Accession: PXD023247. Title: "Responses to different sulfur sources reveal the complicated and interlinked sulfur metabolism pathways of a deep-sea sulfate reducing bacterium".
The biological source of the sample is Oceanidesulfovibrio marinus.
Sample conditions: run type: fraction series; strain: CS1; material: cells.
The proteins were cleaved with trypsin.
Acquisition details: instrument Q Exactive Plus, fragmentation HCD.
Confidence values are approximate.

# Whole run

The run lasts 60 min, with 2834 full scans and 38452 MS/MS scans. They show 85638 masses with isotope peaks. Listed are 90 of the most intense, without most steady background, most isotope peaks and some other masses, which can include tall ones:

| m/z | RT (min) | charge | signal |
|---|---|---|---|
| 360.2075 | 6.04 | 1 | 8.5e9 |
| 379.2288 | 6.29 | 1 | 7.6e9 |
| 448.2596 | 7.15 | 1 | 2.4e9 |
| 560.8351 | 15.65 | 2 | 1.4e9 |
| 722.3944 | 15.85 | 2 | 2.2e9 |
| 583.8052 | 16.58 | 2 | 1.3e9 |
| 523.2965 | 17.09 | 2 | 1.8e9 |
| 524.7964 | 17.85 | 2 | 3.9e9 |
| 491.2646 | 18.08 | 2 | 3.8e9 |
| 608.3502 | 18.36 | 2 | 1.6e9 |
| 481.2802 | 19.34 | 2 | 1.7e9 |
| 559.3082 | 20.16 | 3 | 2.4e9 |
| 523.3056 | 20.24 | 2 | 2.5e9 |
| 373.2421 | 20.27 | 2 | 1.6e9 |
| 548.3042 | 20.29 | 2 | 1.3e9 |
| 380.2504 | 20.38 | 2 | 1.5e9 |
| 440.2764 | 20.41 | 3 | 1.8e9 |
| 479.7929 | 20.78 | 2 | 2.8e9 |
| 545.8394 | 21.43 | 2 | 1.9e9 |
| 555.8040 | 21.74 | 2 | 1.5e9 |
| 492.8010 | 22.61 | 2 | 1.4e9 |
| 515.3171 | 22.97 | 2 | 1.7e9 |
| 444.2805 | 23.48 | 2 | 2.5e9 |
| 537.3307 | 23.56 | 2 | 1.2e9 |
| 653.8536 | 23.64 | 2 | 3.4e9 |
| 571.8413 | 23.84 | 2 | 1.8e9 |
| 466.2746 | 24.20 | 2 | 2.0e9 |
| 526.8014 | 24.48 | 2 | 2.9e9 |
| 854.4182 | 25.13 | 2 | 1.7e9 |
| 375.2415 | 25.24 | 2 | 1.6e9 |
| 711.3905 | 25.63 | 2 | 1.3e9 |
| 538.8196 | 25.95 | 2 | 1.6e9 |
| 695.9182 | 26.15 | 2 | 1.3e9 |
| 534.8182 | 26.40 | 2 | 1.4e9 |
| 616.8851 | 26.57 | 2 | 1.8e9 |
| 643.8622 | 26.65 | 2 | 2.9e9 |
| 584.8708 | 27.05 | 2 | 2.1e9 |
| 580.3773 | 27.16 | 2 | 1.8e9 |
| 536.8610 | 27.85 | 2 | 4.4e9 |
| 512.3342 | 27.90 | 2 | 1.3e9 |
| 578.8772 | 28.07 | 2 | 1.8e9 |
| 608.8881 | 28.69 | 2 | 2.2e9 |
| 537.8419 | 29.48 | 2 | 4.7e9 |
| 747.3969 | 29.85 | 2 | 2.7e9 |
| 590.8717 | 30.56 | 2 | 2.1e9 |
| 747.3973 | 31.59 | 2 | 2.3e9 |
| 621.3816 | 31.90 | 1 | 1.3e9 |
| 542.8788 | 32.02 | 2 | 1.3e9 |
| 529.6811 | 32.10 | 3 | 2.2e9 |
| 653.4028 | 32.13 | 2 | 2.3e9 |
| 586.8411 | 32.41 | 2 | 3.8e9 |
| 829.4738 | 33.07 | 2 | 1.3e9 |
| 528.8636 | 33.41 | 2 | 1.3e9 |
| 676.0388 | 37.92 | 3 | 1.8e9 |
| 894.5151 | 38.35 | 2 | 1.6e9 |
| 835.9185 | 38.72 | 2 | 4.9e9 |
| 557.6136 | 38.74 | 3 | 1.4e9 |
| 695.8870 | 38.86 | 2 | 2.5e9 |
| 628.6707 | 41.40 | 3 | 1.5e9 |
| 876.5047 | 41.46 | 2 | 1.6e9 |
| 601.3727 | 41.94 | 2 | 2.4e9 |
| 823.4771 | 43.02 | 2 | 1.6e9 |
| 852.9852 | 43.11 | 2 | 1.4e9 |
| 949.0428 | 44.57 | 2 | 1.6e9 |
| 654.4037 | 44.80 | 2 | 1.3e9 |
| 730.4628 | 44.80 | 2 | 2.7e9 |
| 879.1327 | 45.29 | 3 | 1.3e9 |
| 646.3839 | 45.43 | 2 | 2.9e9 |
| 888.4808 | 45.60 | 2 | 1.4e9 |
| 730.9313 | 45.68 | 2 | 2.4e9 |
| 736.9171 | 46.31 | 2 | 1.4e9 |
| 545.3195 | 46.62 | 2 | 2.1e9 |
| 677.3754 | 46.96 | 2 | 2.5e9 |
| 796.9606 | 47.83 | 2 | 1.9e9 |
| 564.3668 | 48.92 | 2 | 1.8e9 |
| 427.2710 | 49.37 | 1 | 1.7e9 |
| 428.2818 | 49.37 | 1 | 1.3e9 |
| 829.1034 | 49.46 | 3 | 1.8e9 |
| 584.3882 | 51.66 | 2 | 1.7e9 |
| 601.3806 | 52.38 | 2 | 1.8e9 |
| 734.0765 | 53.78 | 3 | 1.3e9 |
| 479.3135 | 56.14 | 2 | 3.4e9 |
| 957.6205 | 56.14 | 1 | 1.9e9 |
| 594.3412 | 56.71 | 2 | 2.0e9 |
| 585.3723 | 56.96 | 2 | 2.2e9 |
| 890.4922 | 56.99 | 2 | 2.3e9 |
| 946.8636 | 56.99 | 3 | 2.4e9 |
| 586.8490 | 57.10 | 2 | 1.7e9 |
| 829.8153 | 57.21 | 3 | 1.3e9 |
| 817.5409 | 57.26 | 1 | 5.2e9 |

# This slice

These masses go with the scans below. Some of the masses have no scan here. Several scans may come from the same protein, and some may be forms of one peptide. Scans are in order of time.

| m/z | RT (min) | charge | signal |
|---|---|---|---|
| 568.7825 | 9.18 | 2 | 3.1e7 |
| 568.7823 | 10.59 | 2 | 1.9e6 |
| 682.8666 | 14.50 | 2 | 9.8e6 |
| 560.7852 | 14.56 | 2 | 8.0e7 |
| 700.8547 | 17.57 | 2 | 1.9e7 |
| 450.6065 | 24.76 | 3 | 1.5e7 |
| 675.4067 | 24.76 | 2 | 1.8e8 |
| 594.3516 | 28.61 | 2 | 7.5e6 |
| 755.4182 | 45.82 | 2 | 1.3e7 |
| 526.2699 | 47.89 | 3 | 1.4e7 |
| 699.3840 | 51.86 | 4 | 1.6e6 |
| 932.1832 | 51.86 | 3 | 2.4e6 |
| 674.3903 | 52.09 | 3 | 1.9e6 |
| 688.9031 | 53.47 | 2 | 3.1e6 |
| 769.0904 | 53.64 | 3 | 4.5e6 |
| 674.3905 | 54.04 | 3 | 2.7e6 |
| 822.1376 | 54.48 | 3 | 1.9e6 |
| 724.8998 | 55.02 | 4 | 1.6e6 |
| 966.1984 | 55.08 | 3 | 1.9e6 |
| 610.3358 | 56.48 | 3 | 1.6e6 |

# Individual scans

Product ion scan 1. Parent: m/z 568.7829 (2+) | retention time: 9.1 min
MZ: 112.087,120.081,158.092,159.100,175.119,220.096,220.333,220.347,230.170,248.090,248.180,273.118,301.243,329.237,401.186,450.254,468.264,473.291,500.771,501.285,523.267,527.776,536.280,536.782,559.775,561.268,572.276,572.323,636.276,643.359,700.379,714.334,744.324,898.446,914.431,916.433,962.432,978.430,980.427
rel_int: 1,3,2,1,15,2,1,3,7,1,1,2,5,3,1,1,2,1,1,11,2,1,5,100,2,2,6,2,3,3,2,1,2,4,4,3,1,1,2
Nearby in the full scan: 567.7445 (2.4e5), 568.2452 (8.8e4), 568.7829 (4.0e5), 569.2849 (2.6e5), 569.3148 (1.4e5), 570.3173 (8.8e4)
Best match: [TMT6plex]-VGDAAGM[Oxidation]DR
How sure: almost certain, 99%
Labelled peaks:
175.119: y1
636.276: y6
329.237: b1
501.285: b3
572.323: b4
643.359: b5
700.379: b6
158.092: y1-NH3
273.118: y2-NH3
572.276: y6-CH4SO
744.324: y8-CH4SO
898.446: b8-CH4SO
301.243: a1
473.291: a3
536.782: precursor-CH4SO^2+
559.775: precursor-H2O^2+
112.087: immonium R-NH3
230.170: whole tag

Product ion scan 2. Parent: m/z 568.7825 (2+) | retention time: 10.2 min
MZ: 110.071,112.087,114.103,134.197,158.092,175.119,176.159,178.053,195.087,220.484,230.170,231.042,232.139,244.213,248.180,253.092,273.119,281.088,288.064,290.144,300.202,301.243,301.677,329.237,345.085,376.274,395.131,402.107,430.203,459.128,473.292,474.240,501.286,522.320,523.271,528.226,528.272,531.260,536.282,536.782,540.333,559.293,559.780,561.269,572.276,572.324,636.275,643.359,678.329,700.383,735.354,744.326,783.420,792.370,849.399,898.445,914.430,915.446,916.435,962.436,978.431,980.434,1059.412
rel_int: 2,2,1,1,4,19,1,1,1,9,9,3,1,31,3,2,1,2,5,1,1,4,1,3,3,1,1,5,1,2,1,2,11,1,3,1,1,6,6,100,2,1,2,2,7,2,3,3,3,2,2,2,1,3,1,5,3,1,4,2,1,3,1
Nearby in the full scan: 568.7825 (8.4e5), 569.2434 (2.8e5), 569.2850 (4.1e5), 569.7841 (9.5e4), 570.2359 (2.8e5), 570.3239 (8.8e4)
Same precursor as scan 1. The peaks in common include that scan's b1, b3, b4, b5, b6, y1 and y6.
Best match: [TMT6plex]-VGDAAGM[Oxidation]DR
How sure: almost certain, 99%
Labelled peaks:
175.119: y1
290.144: y2
636.275: y6
329.237: b1
501.286: b3
572.324: b4
643.359: b5
700.383: b6
962.436: b8
158.092: y1-NH3
273.119: y2-NH3
430.203: y4-CH4SO
572.276: y6-CH4SO
744.326: y8-CH4SO
783.420: b7-CH4SO
898.445: b8-CH4SO
301.243: a1
473.292: a3
536.782: precursor-CH4SO^2+
559.780: precursor-H2O^2+
112.087: immonium R-NH3
230.170: whole tag

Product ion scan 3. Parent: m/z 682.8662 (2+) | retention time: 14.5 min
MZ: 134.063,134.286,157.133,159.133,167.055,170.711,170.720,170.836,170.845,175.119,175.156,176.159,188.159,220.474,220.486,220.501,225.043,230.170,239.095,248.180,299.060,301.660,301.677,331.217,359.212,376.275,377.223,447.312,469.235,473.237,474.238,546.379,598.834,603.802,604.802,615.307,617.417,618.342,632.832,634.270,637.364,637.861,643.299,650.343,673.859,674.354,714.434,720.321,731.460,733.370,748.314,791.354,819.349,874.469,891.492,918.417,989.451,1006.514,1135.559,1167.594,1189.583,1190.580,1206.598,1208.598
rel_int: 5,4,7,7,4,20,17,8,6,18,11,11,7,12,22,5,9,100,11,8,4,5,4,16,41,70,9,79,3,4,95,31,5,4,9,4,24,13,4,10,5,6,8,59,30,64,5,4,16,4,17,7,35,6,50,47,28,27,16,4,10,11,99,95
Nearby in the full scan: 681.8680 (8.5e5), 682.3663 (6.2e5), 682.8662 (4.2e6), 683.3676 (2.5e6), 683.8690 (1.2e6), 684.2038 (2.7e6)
Best match: [TMT6plex]-EDC[Carbamidomethyl]NAVAK[TMT6plex]
How sure: almost certain, 99%
Labelled peaks:
376.275: y1
447.312: y2
546.379: y3
617.417: y4
731.460: y5
891.492: y6
1006.514: y7
359.212: b1
474.238: b2
634.270: b3
748.314: b4
819.349: b5
918.417: b6
989.451: b7
714.434: y5-NH3
874.469: y6-NH3
331.217: a1
720.321: a4
791.354: a5
673.859: precursor-H2O^2+
674.354: precursor-NH3^2+
230.170: whole tag

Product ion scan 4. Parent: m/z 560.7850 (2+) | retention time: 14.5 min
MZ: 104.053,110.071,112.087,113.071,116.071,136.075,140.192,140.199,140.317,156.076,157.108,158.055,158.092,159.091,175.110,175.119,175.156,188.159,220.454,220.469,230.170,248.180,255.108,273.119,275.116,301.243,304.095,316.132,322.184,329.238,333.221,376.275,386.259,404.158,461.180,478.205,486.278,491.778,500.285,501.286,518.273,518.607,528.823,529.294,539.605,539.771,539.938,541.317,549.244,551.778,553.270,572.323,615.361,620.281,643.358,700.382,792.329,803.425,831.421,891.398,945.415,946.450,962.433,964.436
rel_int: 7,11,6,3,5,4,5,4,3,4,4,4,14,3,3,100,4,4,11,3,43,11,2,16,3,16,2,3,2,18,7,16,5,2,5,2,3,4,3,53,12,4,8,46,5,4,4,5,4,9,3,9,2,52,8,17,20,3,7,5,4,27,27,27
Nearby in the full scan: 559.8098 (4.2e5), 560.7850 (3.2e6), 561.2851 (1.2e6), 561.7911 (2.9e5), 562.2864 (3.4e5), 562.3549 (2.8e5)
Relative to scan 2, the neutral mass is about 16.00 Da lighter. Recurring here: scan 2's b1, b3, b4, b5, b6 and y1. Moved by the same mass: scan 2's b8 to 946.450, y6 to 620.281.
Best match: [TMT6plex]-VGDAAGMDR
How sure: almost certain, 99%
Labelled peaks:
175.119: y1
478.205: y4
549.244: y5
620.281: y6
792.329: y8
329.238: b1
386.259: b2
501.286: b3
572.323: b4
643.358: b5
700.382: b6
831.421: b7
946.450: b8
157.108: y1-H2O
158.092: y1-NH3
273.119: y2-NH3
404.158: y3-NH3
461.180: y4-NH3
301.243: a1
615.361: a5
803.425: a7
551.778: precursor-H2O^2+
304.095: internal-GMD
104.053: immonium M
112.087: immonium R-NH3
230.170: whole tag

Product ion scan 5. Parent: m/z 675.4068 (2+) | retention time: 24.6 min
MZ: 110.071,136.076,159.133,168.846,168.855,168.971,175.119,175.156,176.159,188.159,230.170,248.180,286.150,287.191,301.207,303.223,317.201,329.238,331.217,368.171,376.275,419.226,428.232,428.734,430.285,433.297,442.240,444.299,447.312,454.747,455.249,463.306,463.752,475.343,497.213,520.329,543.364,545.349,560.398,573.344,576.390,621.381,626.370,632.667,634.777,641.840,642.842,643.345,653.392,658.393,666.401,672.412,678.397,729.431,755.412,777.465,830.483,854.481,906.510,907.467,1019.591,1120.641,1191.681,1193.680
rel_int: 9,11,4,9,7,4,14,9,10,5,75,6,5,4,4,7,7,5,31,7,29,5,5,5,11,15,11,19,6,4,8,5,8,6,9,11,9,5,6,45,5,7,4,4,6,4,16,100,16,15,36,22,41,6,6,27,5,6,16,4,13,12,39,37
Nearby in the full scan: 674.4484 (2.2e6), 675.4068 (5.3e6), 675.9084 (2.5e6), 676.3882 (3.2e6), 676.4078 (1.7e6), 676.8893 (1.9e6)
Best match: [TMT6plex]-TLEVGTSGK[TMT6plex]
How sure: almost certain, 99%
Labelled peaks:
376.275: y1
433.297: y2
520.329: y3
621.381: y4
678.397: y5
777.465: y6
906.510: y7
1019.591: y8
331.217: b1
444.299: b2
573.344: b3
672.412: b4
729.431: b5
830.483: b6
303.223: a1
545.349: a3
666.401: precursor-H2O^2+
230.170: whole tag

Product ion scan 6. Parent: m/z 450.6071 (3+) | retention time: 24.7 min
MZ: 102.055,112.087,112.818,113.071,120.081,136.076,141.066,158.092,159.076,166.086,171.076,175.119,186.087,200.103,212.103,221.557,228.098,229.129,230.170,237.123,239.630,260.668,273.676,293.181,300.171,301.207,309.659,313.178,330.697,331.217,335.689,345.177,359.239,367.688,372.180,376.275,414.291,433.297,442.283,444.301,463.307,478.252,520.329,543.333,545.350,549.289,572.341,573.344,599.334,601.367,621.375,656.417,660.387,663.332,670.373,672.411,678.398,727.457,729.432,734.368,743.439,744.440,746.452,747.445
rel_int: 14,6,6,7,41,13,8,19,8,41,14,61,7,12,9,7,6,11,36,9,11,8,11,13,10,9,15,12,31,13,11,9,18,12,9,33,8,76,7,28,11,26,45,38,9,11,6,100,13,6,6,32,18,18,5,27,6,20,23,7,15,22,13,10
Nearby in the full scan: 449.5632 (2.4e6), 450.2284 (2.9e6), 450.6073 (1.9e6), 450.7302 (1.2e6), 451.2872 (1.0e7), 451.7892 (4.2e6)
The same neutral mass as scan 5, in a different charge state and at about the same time. Recurring here: that scan's b3, b4, b5, y1, y2, y3, y4 and y5.
Best match: [TMT6plex]-TLEVGTSGK[TMT6plex]
How sure: almost certain, 99%
Labelled peaks:
376.275: y1
433.297: y2
520.329: y3
260.668: y3^2+
621.375: y4
678.398: y5
331.217: b1
444.301: b2
573.344: b3
672.411: b4
729.432: b5
660.387: y5-H2O
330.697: y5-H2O^2+
545.350: a3
345.177: internal-VGTS
102.055: immonium E
230.170: whole tag

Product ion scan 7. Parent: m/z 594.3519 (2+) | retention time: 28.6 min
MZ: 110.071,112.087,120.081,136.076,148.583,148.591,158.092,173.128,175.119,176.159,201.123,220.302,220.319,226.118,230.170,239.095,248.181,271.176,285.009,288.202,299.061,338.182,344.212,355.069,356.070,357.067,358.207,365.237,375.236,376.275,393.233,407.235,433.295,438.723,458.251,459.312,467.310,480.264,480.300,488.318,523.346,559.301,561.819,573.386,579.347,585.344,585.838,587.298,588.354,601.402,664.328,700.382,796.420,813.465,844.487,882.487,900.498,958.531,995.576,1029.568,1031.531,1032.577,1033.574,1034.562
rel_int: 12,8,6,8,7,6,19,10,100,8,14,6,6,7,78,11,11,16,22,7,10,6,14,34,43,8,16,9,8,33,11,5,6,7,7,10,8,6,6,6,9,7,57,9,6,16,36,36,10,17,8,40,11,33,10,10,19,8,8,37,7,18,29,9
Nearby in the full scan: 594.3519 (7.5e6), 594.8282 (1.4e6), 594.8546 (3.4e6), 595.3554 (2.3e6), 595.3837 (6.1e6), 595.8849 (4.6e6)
Best match: [TMT6plex]-NNEIISLR
How sure: almost certain, 99%
Labelled peaks:
175.119: y1
288.202: y2
375.236: y3
488.318: y4
601.402: y5
844.487: y7
344.212: b1
458.251: b2
587.298: b3
700.382: b4
813.465: b5
900.498: b6
158.092: y1-NH3
271.176: y2-NH3
358.207: y3-NH3
882.487: b6-H2O
995.576: b7-H2O
559.301: a3
585.344: precursor-H2O^2+
585.838: precursor-NH3^2+
112.087: immonium R-NH3
230.170: whole tag

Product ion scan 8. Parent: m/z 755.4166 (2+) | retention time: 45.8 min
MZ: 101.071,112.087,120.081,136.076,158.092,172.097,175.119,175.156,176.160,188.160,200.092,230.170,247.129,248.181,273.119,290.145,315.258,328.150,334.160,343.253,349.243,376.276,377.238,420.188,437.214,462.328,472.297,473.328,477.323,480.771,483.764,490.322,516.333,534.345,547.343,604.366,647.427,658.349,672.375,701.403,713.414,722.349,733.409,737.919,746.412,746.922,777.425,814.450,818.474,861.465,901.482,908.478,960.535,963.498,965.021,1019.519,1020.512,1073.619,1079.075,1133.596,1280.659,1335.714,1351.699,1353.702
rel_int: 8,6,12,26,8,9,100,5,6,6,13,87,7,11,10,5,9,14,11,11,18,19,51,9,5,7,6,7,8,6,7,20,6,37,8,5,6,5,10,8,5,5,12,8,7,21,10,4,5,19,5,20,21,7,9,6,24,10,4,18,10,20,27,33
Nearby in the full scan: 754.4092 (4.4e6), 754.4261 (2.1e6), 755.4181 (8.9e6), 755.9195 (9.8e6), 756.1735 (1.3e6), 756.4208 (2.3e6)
Best match: [TMT6plex]-FIGGEQVLFDR
How sure: almost certain, 99%
Labelled peaks:
175.119: y1
290.145: y2
437.214: y3
777.425: y6
963.498: y8
1020.512: y9
1133.596: y10
377.238: b1
490.322: b2
547.343: b3
604.366: b4
733.409: b5
861.465: b6
960.535: b7
1073.619: b8
1335.714: b10
158.092: y1-NH3
273.119: y2-NH3
420.188: y3-NH3
349.243: a1
462.328: a2
746.412: precursor-H2O^2+
101.071: immonium Q
112.087: immonium R-NH3
120.081: immonium F
230.170: whole tag

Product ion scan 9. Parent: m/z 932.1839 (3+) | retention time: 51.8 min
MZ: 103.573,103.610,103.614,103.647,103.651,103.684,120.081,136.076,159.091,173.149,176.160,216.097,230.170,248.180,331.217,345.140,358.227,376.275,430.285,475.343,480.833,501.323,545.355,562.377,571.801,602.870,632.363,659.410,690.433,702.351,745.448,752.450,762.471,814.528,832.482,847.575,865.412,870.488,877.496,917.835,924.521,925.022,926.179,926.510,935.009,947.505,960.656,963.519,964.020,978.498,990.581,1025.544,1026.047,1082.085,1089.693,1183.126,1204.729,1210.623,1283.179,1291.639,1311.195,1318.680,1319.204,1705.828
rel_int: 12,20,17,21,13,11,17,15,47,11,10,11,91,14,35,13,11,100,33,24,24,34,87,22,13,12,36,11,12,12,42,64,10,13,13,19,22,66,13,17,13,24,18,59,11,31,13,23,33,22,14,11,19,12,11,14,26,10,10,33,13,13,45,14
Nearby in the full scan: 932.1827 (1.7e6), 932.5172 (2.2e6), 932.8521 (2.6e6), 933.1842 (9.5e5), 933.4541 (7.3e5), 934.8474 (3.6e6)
Best match: [TMT6plex]-TVAMLSDQTDWLDELNK[TMT6plex]K[TMT6plex]
How sure: almost certain, 99%
Labelled peaks:
376.275: y1
847.575: y3
960.656: y4
480.833: y4^2+
1089.693: y5
545.355: y5^2+
1204.729: y6
602.870: y6^2+
659.410: y7^2+
752.450: y8^2+
924.521: y11^2+
1025.544: y13^2+
1082.085: y14^2+
1183.126: y16^2+
331.217: b1
430.285: b2
501.323: b3
632.363: b4
745.448: b5
832.482: b6
947.505: b7
1291.639: b10
1705.828: b13
926.179: precursor-H2O^3+
926.510: precursor-NH3^3+
345.140: internal-DQT
159.091: immonium W
230.170: whole tag
925.022: y11^2+ M+1
1026.047: y13^2+ M+1

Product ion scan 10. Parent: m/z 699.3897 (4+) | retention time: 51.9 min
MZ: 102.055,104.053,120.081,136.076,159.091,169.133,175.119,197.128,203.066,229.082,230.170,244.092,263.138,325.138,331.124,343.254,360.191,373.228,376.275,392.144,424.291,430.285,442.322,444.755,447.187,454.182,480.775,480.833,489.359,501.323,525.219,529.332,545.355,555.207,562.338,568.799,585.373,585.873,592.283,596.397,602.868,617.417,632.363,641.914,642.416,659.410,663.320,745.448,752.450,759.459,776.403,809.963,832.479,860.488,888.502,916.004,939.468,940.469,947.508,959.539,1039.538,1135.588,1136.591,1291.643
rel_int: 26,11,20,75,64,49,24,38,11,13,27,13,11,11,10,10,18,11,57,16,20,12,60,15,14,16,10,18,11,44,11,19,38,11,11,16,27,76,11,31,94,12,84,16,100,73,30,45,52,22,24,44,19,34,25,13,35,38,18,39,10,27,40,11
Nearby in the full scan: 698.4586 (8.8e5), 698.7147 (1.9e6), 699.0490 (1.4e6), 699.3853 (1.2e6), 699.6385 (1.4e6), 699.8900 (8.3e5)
The same neutral mass as scan 9, at another charge and at about the same time. The peaks in common include that scan's b7, b10, y1, y4^2+, y5^2+, y6^2+, y7^2+ and y8^2+.
Best match: [TMT6plex]-TVAMLSDQTDWLDELNK[TMT6plex]K[TMT6plex]
How sure: almost certain, 99%
Labelled peaks:
376.275: y1
424.291: y3^2+
480.833: y4^2+
545.355: y5^2+
602.868: y6^2+
659.410: y7^2+
752.450: y8^2+
809.963: y9^2+
860.488: y10^2+
430.285: b2
501.323: b3
632.363: b4
745.448: b5
832.479: b6
947.508: b7
1291.643: b10
916.004: y11-NH3^2+
331.124: internal-SDQ
447.187: internal-MLSD
102.055: immonium E
104.053: immonium M
159.091: immonium W
230.170: whole tag

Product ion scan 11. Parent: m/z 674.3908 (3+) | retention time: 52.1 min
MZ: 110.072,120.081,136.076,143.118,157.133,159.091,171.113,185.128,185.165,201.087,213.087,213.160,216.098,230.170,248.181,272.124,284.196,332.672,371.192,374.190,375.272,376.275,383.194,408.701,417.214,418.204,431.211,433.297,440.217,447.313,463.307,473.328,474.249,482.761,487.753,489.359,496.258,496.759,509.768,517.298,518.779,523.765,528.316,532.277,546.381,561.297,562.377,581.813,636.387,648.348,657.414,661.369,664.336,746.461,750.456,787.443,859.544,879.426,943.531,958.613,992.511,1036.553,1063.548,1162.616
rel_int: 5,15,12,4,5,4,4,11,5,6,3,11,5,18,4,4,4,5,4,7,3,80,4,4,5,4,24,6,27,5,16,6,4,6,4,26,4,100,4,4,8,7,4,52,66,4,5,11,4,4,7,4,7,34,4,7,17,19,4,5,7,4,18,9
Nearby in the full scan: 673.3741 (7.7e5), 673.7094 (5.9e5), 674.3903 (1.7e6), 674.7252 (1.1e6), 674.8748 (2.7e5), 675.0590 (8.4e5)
Best match: [TMT6plex]-MVGM[Oxidation]TNLAVLAEGIK[TMT6plex]
How sure: highly likely, 90%
Lower-ranked matches: [TMT6plex]-M[Oxidation]VGMTNLAVLAEGIK[TMT6plex], less likely, 10%
Labelled peaks (top candidate):
376.275: y1
489.359: y2
546.381: y3
746.461: y5
859.544: y6
958.613: y7
517.298: b3
664.336: b4
879.426: b6
992.511: b7
1063.548: b8
1162.616: b9
657.414: y4-H2O
284.196: internal-LAV
371.192: internal-LAEG
230.170: whole tag

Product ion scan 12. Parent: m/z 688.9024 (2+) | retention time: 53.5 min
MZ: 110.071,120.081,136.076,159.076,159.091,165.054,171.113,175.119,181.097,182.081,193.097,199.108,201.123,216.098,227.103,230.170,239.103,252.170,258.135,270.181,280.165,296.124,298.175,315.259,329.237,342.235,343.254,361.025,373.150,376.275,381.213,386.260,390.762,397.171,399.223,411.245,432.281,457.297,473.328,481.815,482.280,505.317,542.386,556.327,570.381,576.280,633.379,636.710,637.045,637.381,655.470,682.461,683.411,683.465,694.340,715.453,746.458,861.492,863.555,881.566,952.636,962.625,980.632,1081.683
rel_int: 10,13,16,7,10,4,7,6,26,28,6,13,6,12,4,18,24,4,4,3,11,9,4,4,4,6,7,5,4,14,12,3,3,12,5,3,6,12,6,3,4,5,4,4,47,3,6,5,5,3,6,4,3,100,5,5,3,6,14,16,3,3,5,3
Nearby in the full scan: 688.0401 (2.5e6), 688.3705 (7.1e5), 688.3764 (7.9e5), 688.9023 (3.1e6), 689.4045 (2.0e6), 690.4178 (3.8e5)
Best match: [TMT6plex]-VGALLPTVTGGY
How sure: almost certain, 99%
Labelled peaks:
182.081: y1
239.103: y2
296.124: y3
397.171: y4
694.340: y7
329.237: b1
386.260: b2
457.297: b3
570.381: b4
683.465: b5
881.566: b7
980.632: b8
1081.683: b9
863.555: b7-H2O
962.625: b8-H2O
542.386: a4
655.470: a5
952.636: a8
159.076: internal-TG
171.113: internal-PT-CO
181.097: internal-PT-H2O
199.108: internal-PT
201.123: internal-TV
216.098: internal-TGG
280.165: internal-PTV-H2O
298.175: internal-PTV
399.223: internal-PTVT
136.076: immonium Y
230.170: whole tag

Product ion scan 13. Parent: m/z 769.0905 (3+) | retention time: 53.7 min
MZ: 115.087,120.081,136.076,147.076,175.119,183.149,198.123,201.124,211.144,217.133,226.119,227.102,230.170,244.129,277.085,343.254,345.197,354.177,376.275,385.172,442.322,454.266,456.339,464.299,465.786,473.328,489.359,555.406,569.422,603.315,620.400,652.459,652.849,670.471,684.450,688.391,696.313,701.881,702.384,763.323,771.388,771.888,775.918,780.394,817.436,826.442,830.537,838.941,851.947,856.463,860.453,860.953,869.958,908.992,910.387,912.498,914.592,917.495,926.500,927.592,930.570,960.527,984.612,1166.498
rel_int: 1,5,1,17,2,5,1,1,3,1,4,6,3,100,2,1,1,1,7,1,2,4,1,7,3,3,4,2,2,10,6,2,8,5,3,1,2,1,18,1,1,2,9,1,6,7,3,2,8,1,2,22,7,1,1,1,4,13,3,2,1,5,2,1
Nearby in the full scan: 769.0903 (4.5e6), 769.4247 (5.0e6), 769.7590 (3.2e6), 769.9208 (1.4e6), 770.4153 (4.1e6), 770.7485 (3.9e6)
Best match: [TMT6plex]-DLK[TMT6plex]DC[Carbamidomethyl]DVVFTSLPLPQ
How sure: almost certain, 99%
Labelled peaks:
147.076: y1
244.129: y2
454.266: y4
345.197: b1
930.570: b4
465.786: b4^2+
603.315: b6^2+
652.849: b7^2+
702.384: b8^2+
775.918: b9^2+
826.442: b10^2+
869.958: b11^2+
926.500: b12^2+
226.119: y2-H2O
227.102: y2-NH3
817.436: b10-H2O^2+
860.953: b11-H2O^2+
917.495: b12-H2O^2+
183.149: internal-LP-CO
201.124: internal-SL
211.144: internal-LP
120.081: immonium F
230.170: whole tag

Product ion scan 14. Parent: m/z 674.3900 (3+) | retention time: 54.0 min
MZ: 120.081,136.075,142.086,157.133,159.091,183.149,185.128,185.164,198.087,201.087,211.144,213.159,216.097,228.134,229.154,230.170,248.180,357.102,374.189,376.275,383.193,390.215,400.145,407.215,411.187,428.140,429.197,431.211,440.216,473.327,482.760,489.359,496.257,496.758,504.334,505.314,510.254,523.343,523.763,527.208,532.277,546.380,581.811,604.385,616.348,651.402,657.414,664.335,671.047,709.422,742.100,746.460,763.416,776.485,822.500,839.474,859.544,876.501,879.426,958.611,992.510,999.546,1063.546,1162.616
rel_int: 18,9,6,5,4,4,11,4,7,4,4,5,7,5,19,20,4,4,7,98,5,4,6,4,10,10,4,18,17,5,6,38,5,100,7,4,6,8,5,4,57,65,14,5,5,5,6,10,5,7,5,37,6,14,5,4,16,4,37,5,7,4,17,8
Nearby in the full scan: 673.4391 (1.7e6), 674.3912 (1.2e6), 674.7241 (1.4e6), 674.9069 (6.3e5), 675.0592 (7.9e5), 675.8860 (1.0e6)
Same precursor as scan 11, but 2 min later. A modification may sit on another residue here, which would move the fragments between the two sites. The peaks in common include that scan's b8, b9, y1, y2, y3, y5, y6 and y7.
Best match: [TMT6plex]-M[Oxidation]VGMTNLAVLAEGIK[TMT6plex]
How sure: more likely than not, 65%
Lower-ranked matches: [TMT6plex]-MVGM[Oxidation]TNLAVLAEGIK[TMT6plex], less likely, 30%
Labelled peaks (top candidate):
376.275: y1
489.359: y2
546.380: y3
746.460: y5
859.544: y6
958.611: y7
664.335: b4
879.426: b6
992.510: b7
1063.546: b8
1162.616: b9
657.414: y4-H2O
999.546: b8-CH4SO
157.133: internal-LA-CO
185.128: internal-LA
185.164: internal-VL-CO
198.087: internal-TN-H2O
201.087: internal-AE
213.159: internal-VL
216.097: internal-TN
228.134: internal-NL
230.170: whole tag

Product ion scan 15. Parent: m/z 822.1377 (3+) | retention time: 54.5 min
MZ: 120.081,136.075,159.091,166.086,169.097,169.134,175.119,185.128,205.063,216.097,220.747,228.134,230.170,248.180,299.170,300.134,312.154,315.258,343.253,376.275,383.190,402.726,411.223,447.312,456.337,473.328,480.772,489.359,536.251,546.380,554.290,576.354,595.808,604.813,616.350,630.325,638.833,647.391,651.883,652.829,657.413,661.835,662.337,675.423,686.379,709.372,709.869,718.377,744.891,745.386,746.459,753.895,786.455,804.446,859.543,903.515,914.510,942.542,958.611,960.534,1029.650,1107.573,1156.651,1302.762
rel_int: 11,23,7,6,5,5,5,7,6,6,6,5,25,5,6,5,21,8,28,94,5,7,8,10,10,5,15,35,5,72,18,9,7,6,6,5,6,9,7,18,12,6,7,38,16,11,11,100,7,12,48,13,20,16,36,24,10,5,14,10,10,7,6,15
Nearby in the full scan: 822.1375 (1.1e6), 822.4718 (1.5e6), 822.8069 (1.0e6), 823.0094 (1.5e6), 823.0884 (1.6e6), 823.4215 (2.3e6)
Relative to scan 11, this peptide measures about 443.24 Da heavier. Recurring here: scan 11's y1, y2, y3, y5, y6 and y7. Shifted by that mass: that scan's b3 to 960.534 (b7 here), b4 to 1107.573 (b8 here).
Best match: [TMT6plex]-LISNM[Oxidation]VGM[Oxidation]TNLAVLAEGIK[TMT6plex]
How sure: almost certain, 99%
Labelled peaks:
376.275: y1
489.359: y2
546.380: y3
675.423: y4
746.459: y5
859.543: y6
958.611: y7
1029.650: y8
343.253: b1
456.337: b2
657.413: b4
804.446: b5
903.515: b6
960.534: b7
1107.573: b8
315.258: a1
185.128: internal-LA
205.063: internal-GM[Oxidation]
216.097: internal-TN
228.134: internal-NL
299.170: internal-NLA
230.170: whole tag

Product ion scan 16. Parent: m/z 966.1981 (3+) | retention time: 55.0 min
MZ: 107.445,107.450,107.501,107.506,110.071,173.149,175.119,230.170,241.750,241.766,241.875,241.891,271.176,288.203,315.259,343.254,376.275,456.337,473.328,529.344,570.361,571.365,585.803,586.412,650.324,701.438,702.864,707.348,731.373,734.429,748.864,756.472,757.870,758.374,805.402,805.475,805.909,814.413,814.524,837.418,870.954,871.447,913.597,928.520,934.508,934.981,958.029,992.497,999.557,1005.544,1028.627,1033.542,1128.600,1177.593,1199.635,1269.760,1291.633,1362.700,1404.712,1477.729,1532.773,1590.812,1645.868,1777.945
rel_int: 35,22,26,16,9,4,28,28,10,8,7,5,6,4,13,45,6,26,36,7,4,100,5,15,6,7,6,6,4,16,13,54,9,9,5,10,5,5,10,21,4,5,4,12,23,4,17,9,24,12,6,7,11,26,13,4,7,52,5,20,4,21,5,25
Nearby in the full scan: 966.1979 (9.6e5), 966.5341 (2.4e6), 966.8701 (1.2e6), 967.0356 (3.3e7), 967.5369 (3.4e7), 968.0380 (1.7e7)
Best match: [TMT6plex]-EYSIDPVHENTILQDVIDLPK[TMT6plex]
How sure: almost certain, 99%
Labelled peaks:
376.275: y1
473.328: y2
586.412: y3
701.438: y4
814.524: y5
913.597: y6
1028.627: y7
1269.760: y9
837.418: b5
1033.542: b7
585.803: b8^2+
650.324: b9^2+
707.348: b10^2+
757.870: b11^2+
814.413: b12^2+
870.954: b13^2+
934.981: b14^2+
992.497: b15^2+
748.864: b11-H2O^2+
805.402: b12-H2O^2+
1005.544: a7
110.071: immonium H
230.170: whole tag
758.374: b11^2+ M+1
805.909: b12-H2O^2+ M+1

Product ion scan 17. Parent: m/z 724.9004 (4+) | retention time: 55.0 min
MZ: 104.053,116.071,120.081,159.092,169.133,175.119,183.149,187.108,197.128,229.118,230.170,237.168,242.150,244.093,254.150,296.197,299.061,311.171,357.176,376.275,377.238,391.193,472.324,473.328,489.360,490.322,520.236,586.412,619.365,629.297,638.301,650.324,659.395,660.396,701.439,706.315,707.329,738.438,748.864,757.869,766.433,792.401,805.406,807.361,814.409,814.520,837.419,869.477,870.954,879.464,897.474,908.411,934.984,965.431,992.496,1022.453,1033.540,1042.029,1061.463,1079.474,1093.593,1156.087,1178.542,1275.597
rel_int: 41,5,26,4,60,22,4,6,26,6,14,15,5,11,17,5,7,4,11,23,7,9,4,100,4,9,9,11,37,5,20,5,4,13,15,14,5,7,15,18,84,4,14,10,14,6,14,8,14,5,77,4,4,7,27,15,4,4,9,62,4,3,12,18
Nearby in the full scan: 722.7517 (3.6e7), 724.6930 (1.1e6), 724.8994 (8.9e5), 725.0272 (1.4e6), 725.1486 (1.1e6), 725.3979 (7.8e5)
Same neutral mass as scan 16, at another charge and at about the same time. The peaks in common include scan 16's b13^2+, b14^2+, b15^2+, y1, y2, y3, y4 and y5.
Best match: [TMT6plex]-EYSIDPVHENTILQDVIDLPK[TMT6plex]
How sure: almost certain, 99%
Labelled peaks:
376.275: y1
473.328: y2
237.168: y2^2+
586.412: y3
701.439: y4
814.520: y5
837.419: b5
1033.540: b7
650.324: b9^2+
757.869: b11^2+
814.409: b12^2+
870.954: b13^2+
934.984: b14^2+
992.496: b15^2+
1042.029: b16^2+
1156.087: b18^2+
748.864: b11-H2O^2+
805.406: b12-H2O^2+
357.176: internal-LQD
230.170: whole tag
Apparently also in the isolation window: [TMT6plex]-FIEFMPVGGGTTWETDR (3+, m/z 724.69): y1 175.119, y3 391.193, b2 490.322, y4 520.236, b3 619.365, y5 706.315, b4 766.433, y6 807.361, b5 897.474, y7 908.411, y8 965.431, y9 1022.453, y10 1079.474, b7 1093.593, y11 1178.542, y12 1275.597

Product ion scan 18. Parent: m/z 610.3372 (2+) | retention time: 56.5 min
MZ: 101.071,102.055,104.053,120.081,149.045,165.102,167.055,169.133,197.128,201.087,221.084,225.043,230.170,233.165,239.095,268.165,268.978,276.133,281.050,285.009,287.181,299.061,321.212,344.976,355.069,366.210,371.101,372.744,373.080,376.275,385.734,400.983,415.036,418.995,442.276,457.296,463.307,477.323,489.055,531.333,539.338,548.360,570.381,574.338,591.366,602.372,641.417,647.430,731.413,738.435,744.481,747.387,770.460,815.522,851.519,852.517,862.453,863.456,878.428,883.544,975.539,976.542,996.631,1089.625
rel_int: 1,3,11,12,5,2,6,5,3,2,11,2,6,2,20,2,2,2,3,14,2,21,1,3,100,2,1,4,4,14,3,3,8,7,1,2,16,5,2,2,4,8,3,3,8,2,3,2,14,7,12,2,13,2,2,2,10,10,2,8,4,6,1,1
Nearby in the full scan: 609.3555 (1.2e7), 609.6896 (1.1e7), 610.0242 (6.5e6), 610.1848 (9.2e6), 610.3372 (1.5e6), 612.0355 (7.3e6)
Best match: no confident match
Some peaks fit a peptide that may have been co-isolated: [TMT6plex]-TSLAEMLLFQSK[TMT6plex] (3+, m/z 609.36): y1 376.275, y2 463.307, b3 531.333, y3 591.366, b4 602.372, b5 731.413, y4 738.435, y5 851.519, b6 862.453, b7 975.539

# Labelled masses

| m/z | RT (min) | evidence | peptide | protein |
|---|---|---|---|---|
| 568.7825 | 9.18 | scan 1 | [TMT6plex]-VGDAAGM[Oxidation]DR | NAD(P)-dependent oxidoreductase (A0A6P1ZEQ8) |
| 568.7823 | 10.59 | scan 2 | [TMT6plex]-VGDAAGM[Oxidation]DR | NAD(P)-dependent oxidoreductase (A0A6P1ZEQ8) |
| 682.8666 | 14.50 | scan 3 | [TMT6plex]-EDC[Carbamidomethyl]NAVAK[TMT6plex] | NAD(P)-dependent oxidoreductase (A0A6P1ZEQ8) |
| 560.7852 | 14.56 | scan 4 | [TMT6plex]-VGDAAGMDR | NAD(P)-dependent oxidoreductase (A0A6P1ZEQ8) |
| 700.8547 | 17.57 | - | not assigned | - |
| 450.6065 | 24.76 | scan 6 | [TMT6plex]-TLEVGTSGK[TMT6plex] | NAD(P)-dependent oxidoreductase (A0A6P1ZEQ8) |
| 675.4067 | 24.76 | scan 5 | [TMT6plex]-TLEVGTSGK[TMT6plex] | NAD(P)-dependent oxidoreductase (A0A6P1ZEQ8) |
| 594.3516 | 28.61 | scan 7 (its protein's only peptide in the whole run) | [TMT6plex]-NNEIISLR | Multiubiquitin (A0A6P1ZAT1) (rests on one peptide) |
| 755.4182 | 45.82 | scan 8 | [TMT6plex]-FIGGEQVLFDR | NAD(P)-dependent oxidoreductase (A0A6P1ZEQ8) |
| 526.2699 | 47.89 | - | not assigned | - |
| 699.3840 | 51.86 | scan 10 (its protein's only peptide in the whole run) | [TMT6plex]-TVAMLSDQTDWLDELNK[TMT6plex]K[TMT6plex] | HAD family phosphatase (A0ABX6NIT7) (rests on one peptide) |
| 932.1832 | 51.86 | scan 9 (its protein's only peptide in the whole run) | [TMT6plex]-TVAMLSDQTDWLDELNK[TMT6plex]K[TMT6plex] | HAD family phosphatase (A0ABX6NIT7) (rests on one peptide) |
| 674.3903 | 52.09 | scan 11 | [TMT6plex]-MVGM[Oxidation]TNLAVLAEGIK[TMT6plex] (site uncertain) | NAD(P)-dependent oxidoreductase (A0A6P1ZEQ8) |
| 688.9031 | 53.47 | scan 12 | [TMT6plex]-VGALLPTVTGGY | TolC family protein (A0A6P1ZLE0) |
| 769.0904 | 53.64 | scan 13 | [TMT6plex]-DLK[TMT6plex]DC[Carbamidomethyl]DVVFTSLPLPQ | NAD(P)-dependent oxidoreductase (A0A6P1ZEQ8) |
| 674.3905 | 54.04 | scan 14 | [TMT6plex]-M[Oxidation]VGMTNLAVLAEGIK[TMT6plex] (site uncertain) | NAD(P)-dependent oxidoreductase (A0A6P1ZEQ8) |
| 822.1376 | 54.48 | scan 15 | [TMT6plex]-LISNM[Oxidation]VGM[Oxidation]TNLAVLAEGIK[TMT6plex] | NAD(P)-dependent oxidoreductase (A0A6P1ZEQ8) |
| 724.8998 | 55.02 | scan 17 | [TMT6plex]-EYSIDPVHENTILQDVIDLPK[TMT6plex] | TolC family protein (A0A6P1ZLE0) |
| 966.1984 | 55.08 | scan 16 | [TMT6plex]-EYSIDPVHENTILQDVIDLPK[TMT6plex] | TolC family protein (A0A6P1ZLE0) |
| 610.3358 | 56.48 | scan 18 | not assigned | - |

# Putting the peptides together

- Scans 1, 2, 3, 4, 5, 6, 8, 11, 13, 14 and 15: 7 peptides of NAD(P)-dependent oxidoreductase (DQK91_14375, A0A6P1ZEQ8). These scans cover residues 39-47, 54-69, 136-146, 171-198 and 275-282 of its 286 residues.
- Scans 12, 16 and 17: 2 peptides of TolC family protein (DQK91_01455, A0A6P1ZLE0). These scans cover residues 40-60 and 133-144 of its 513 residues.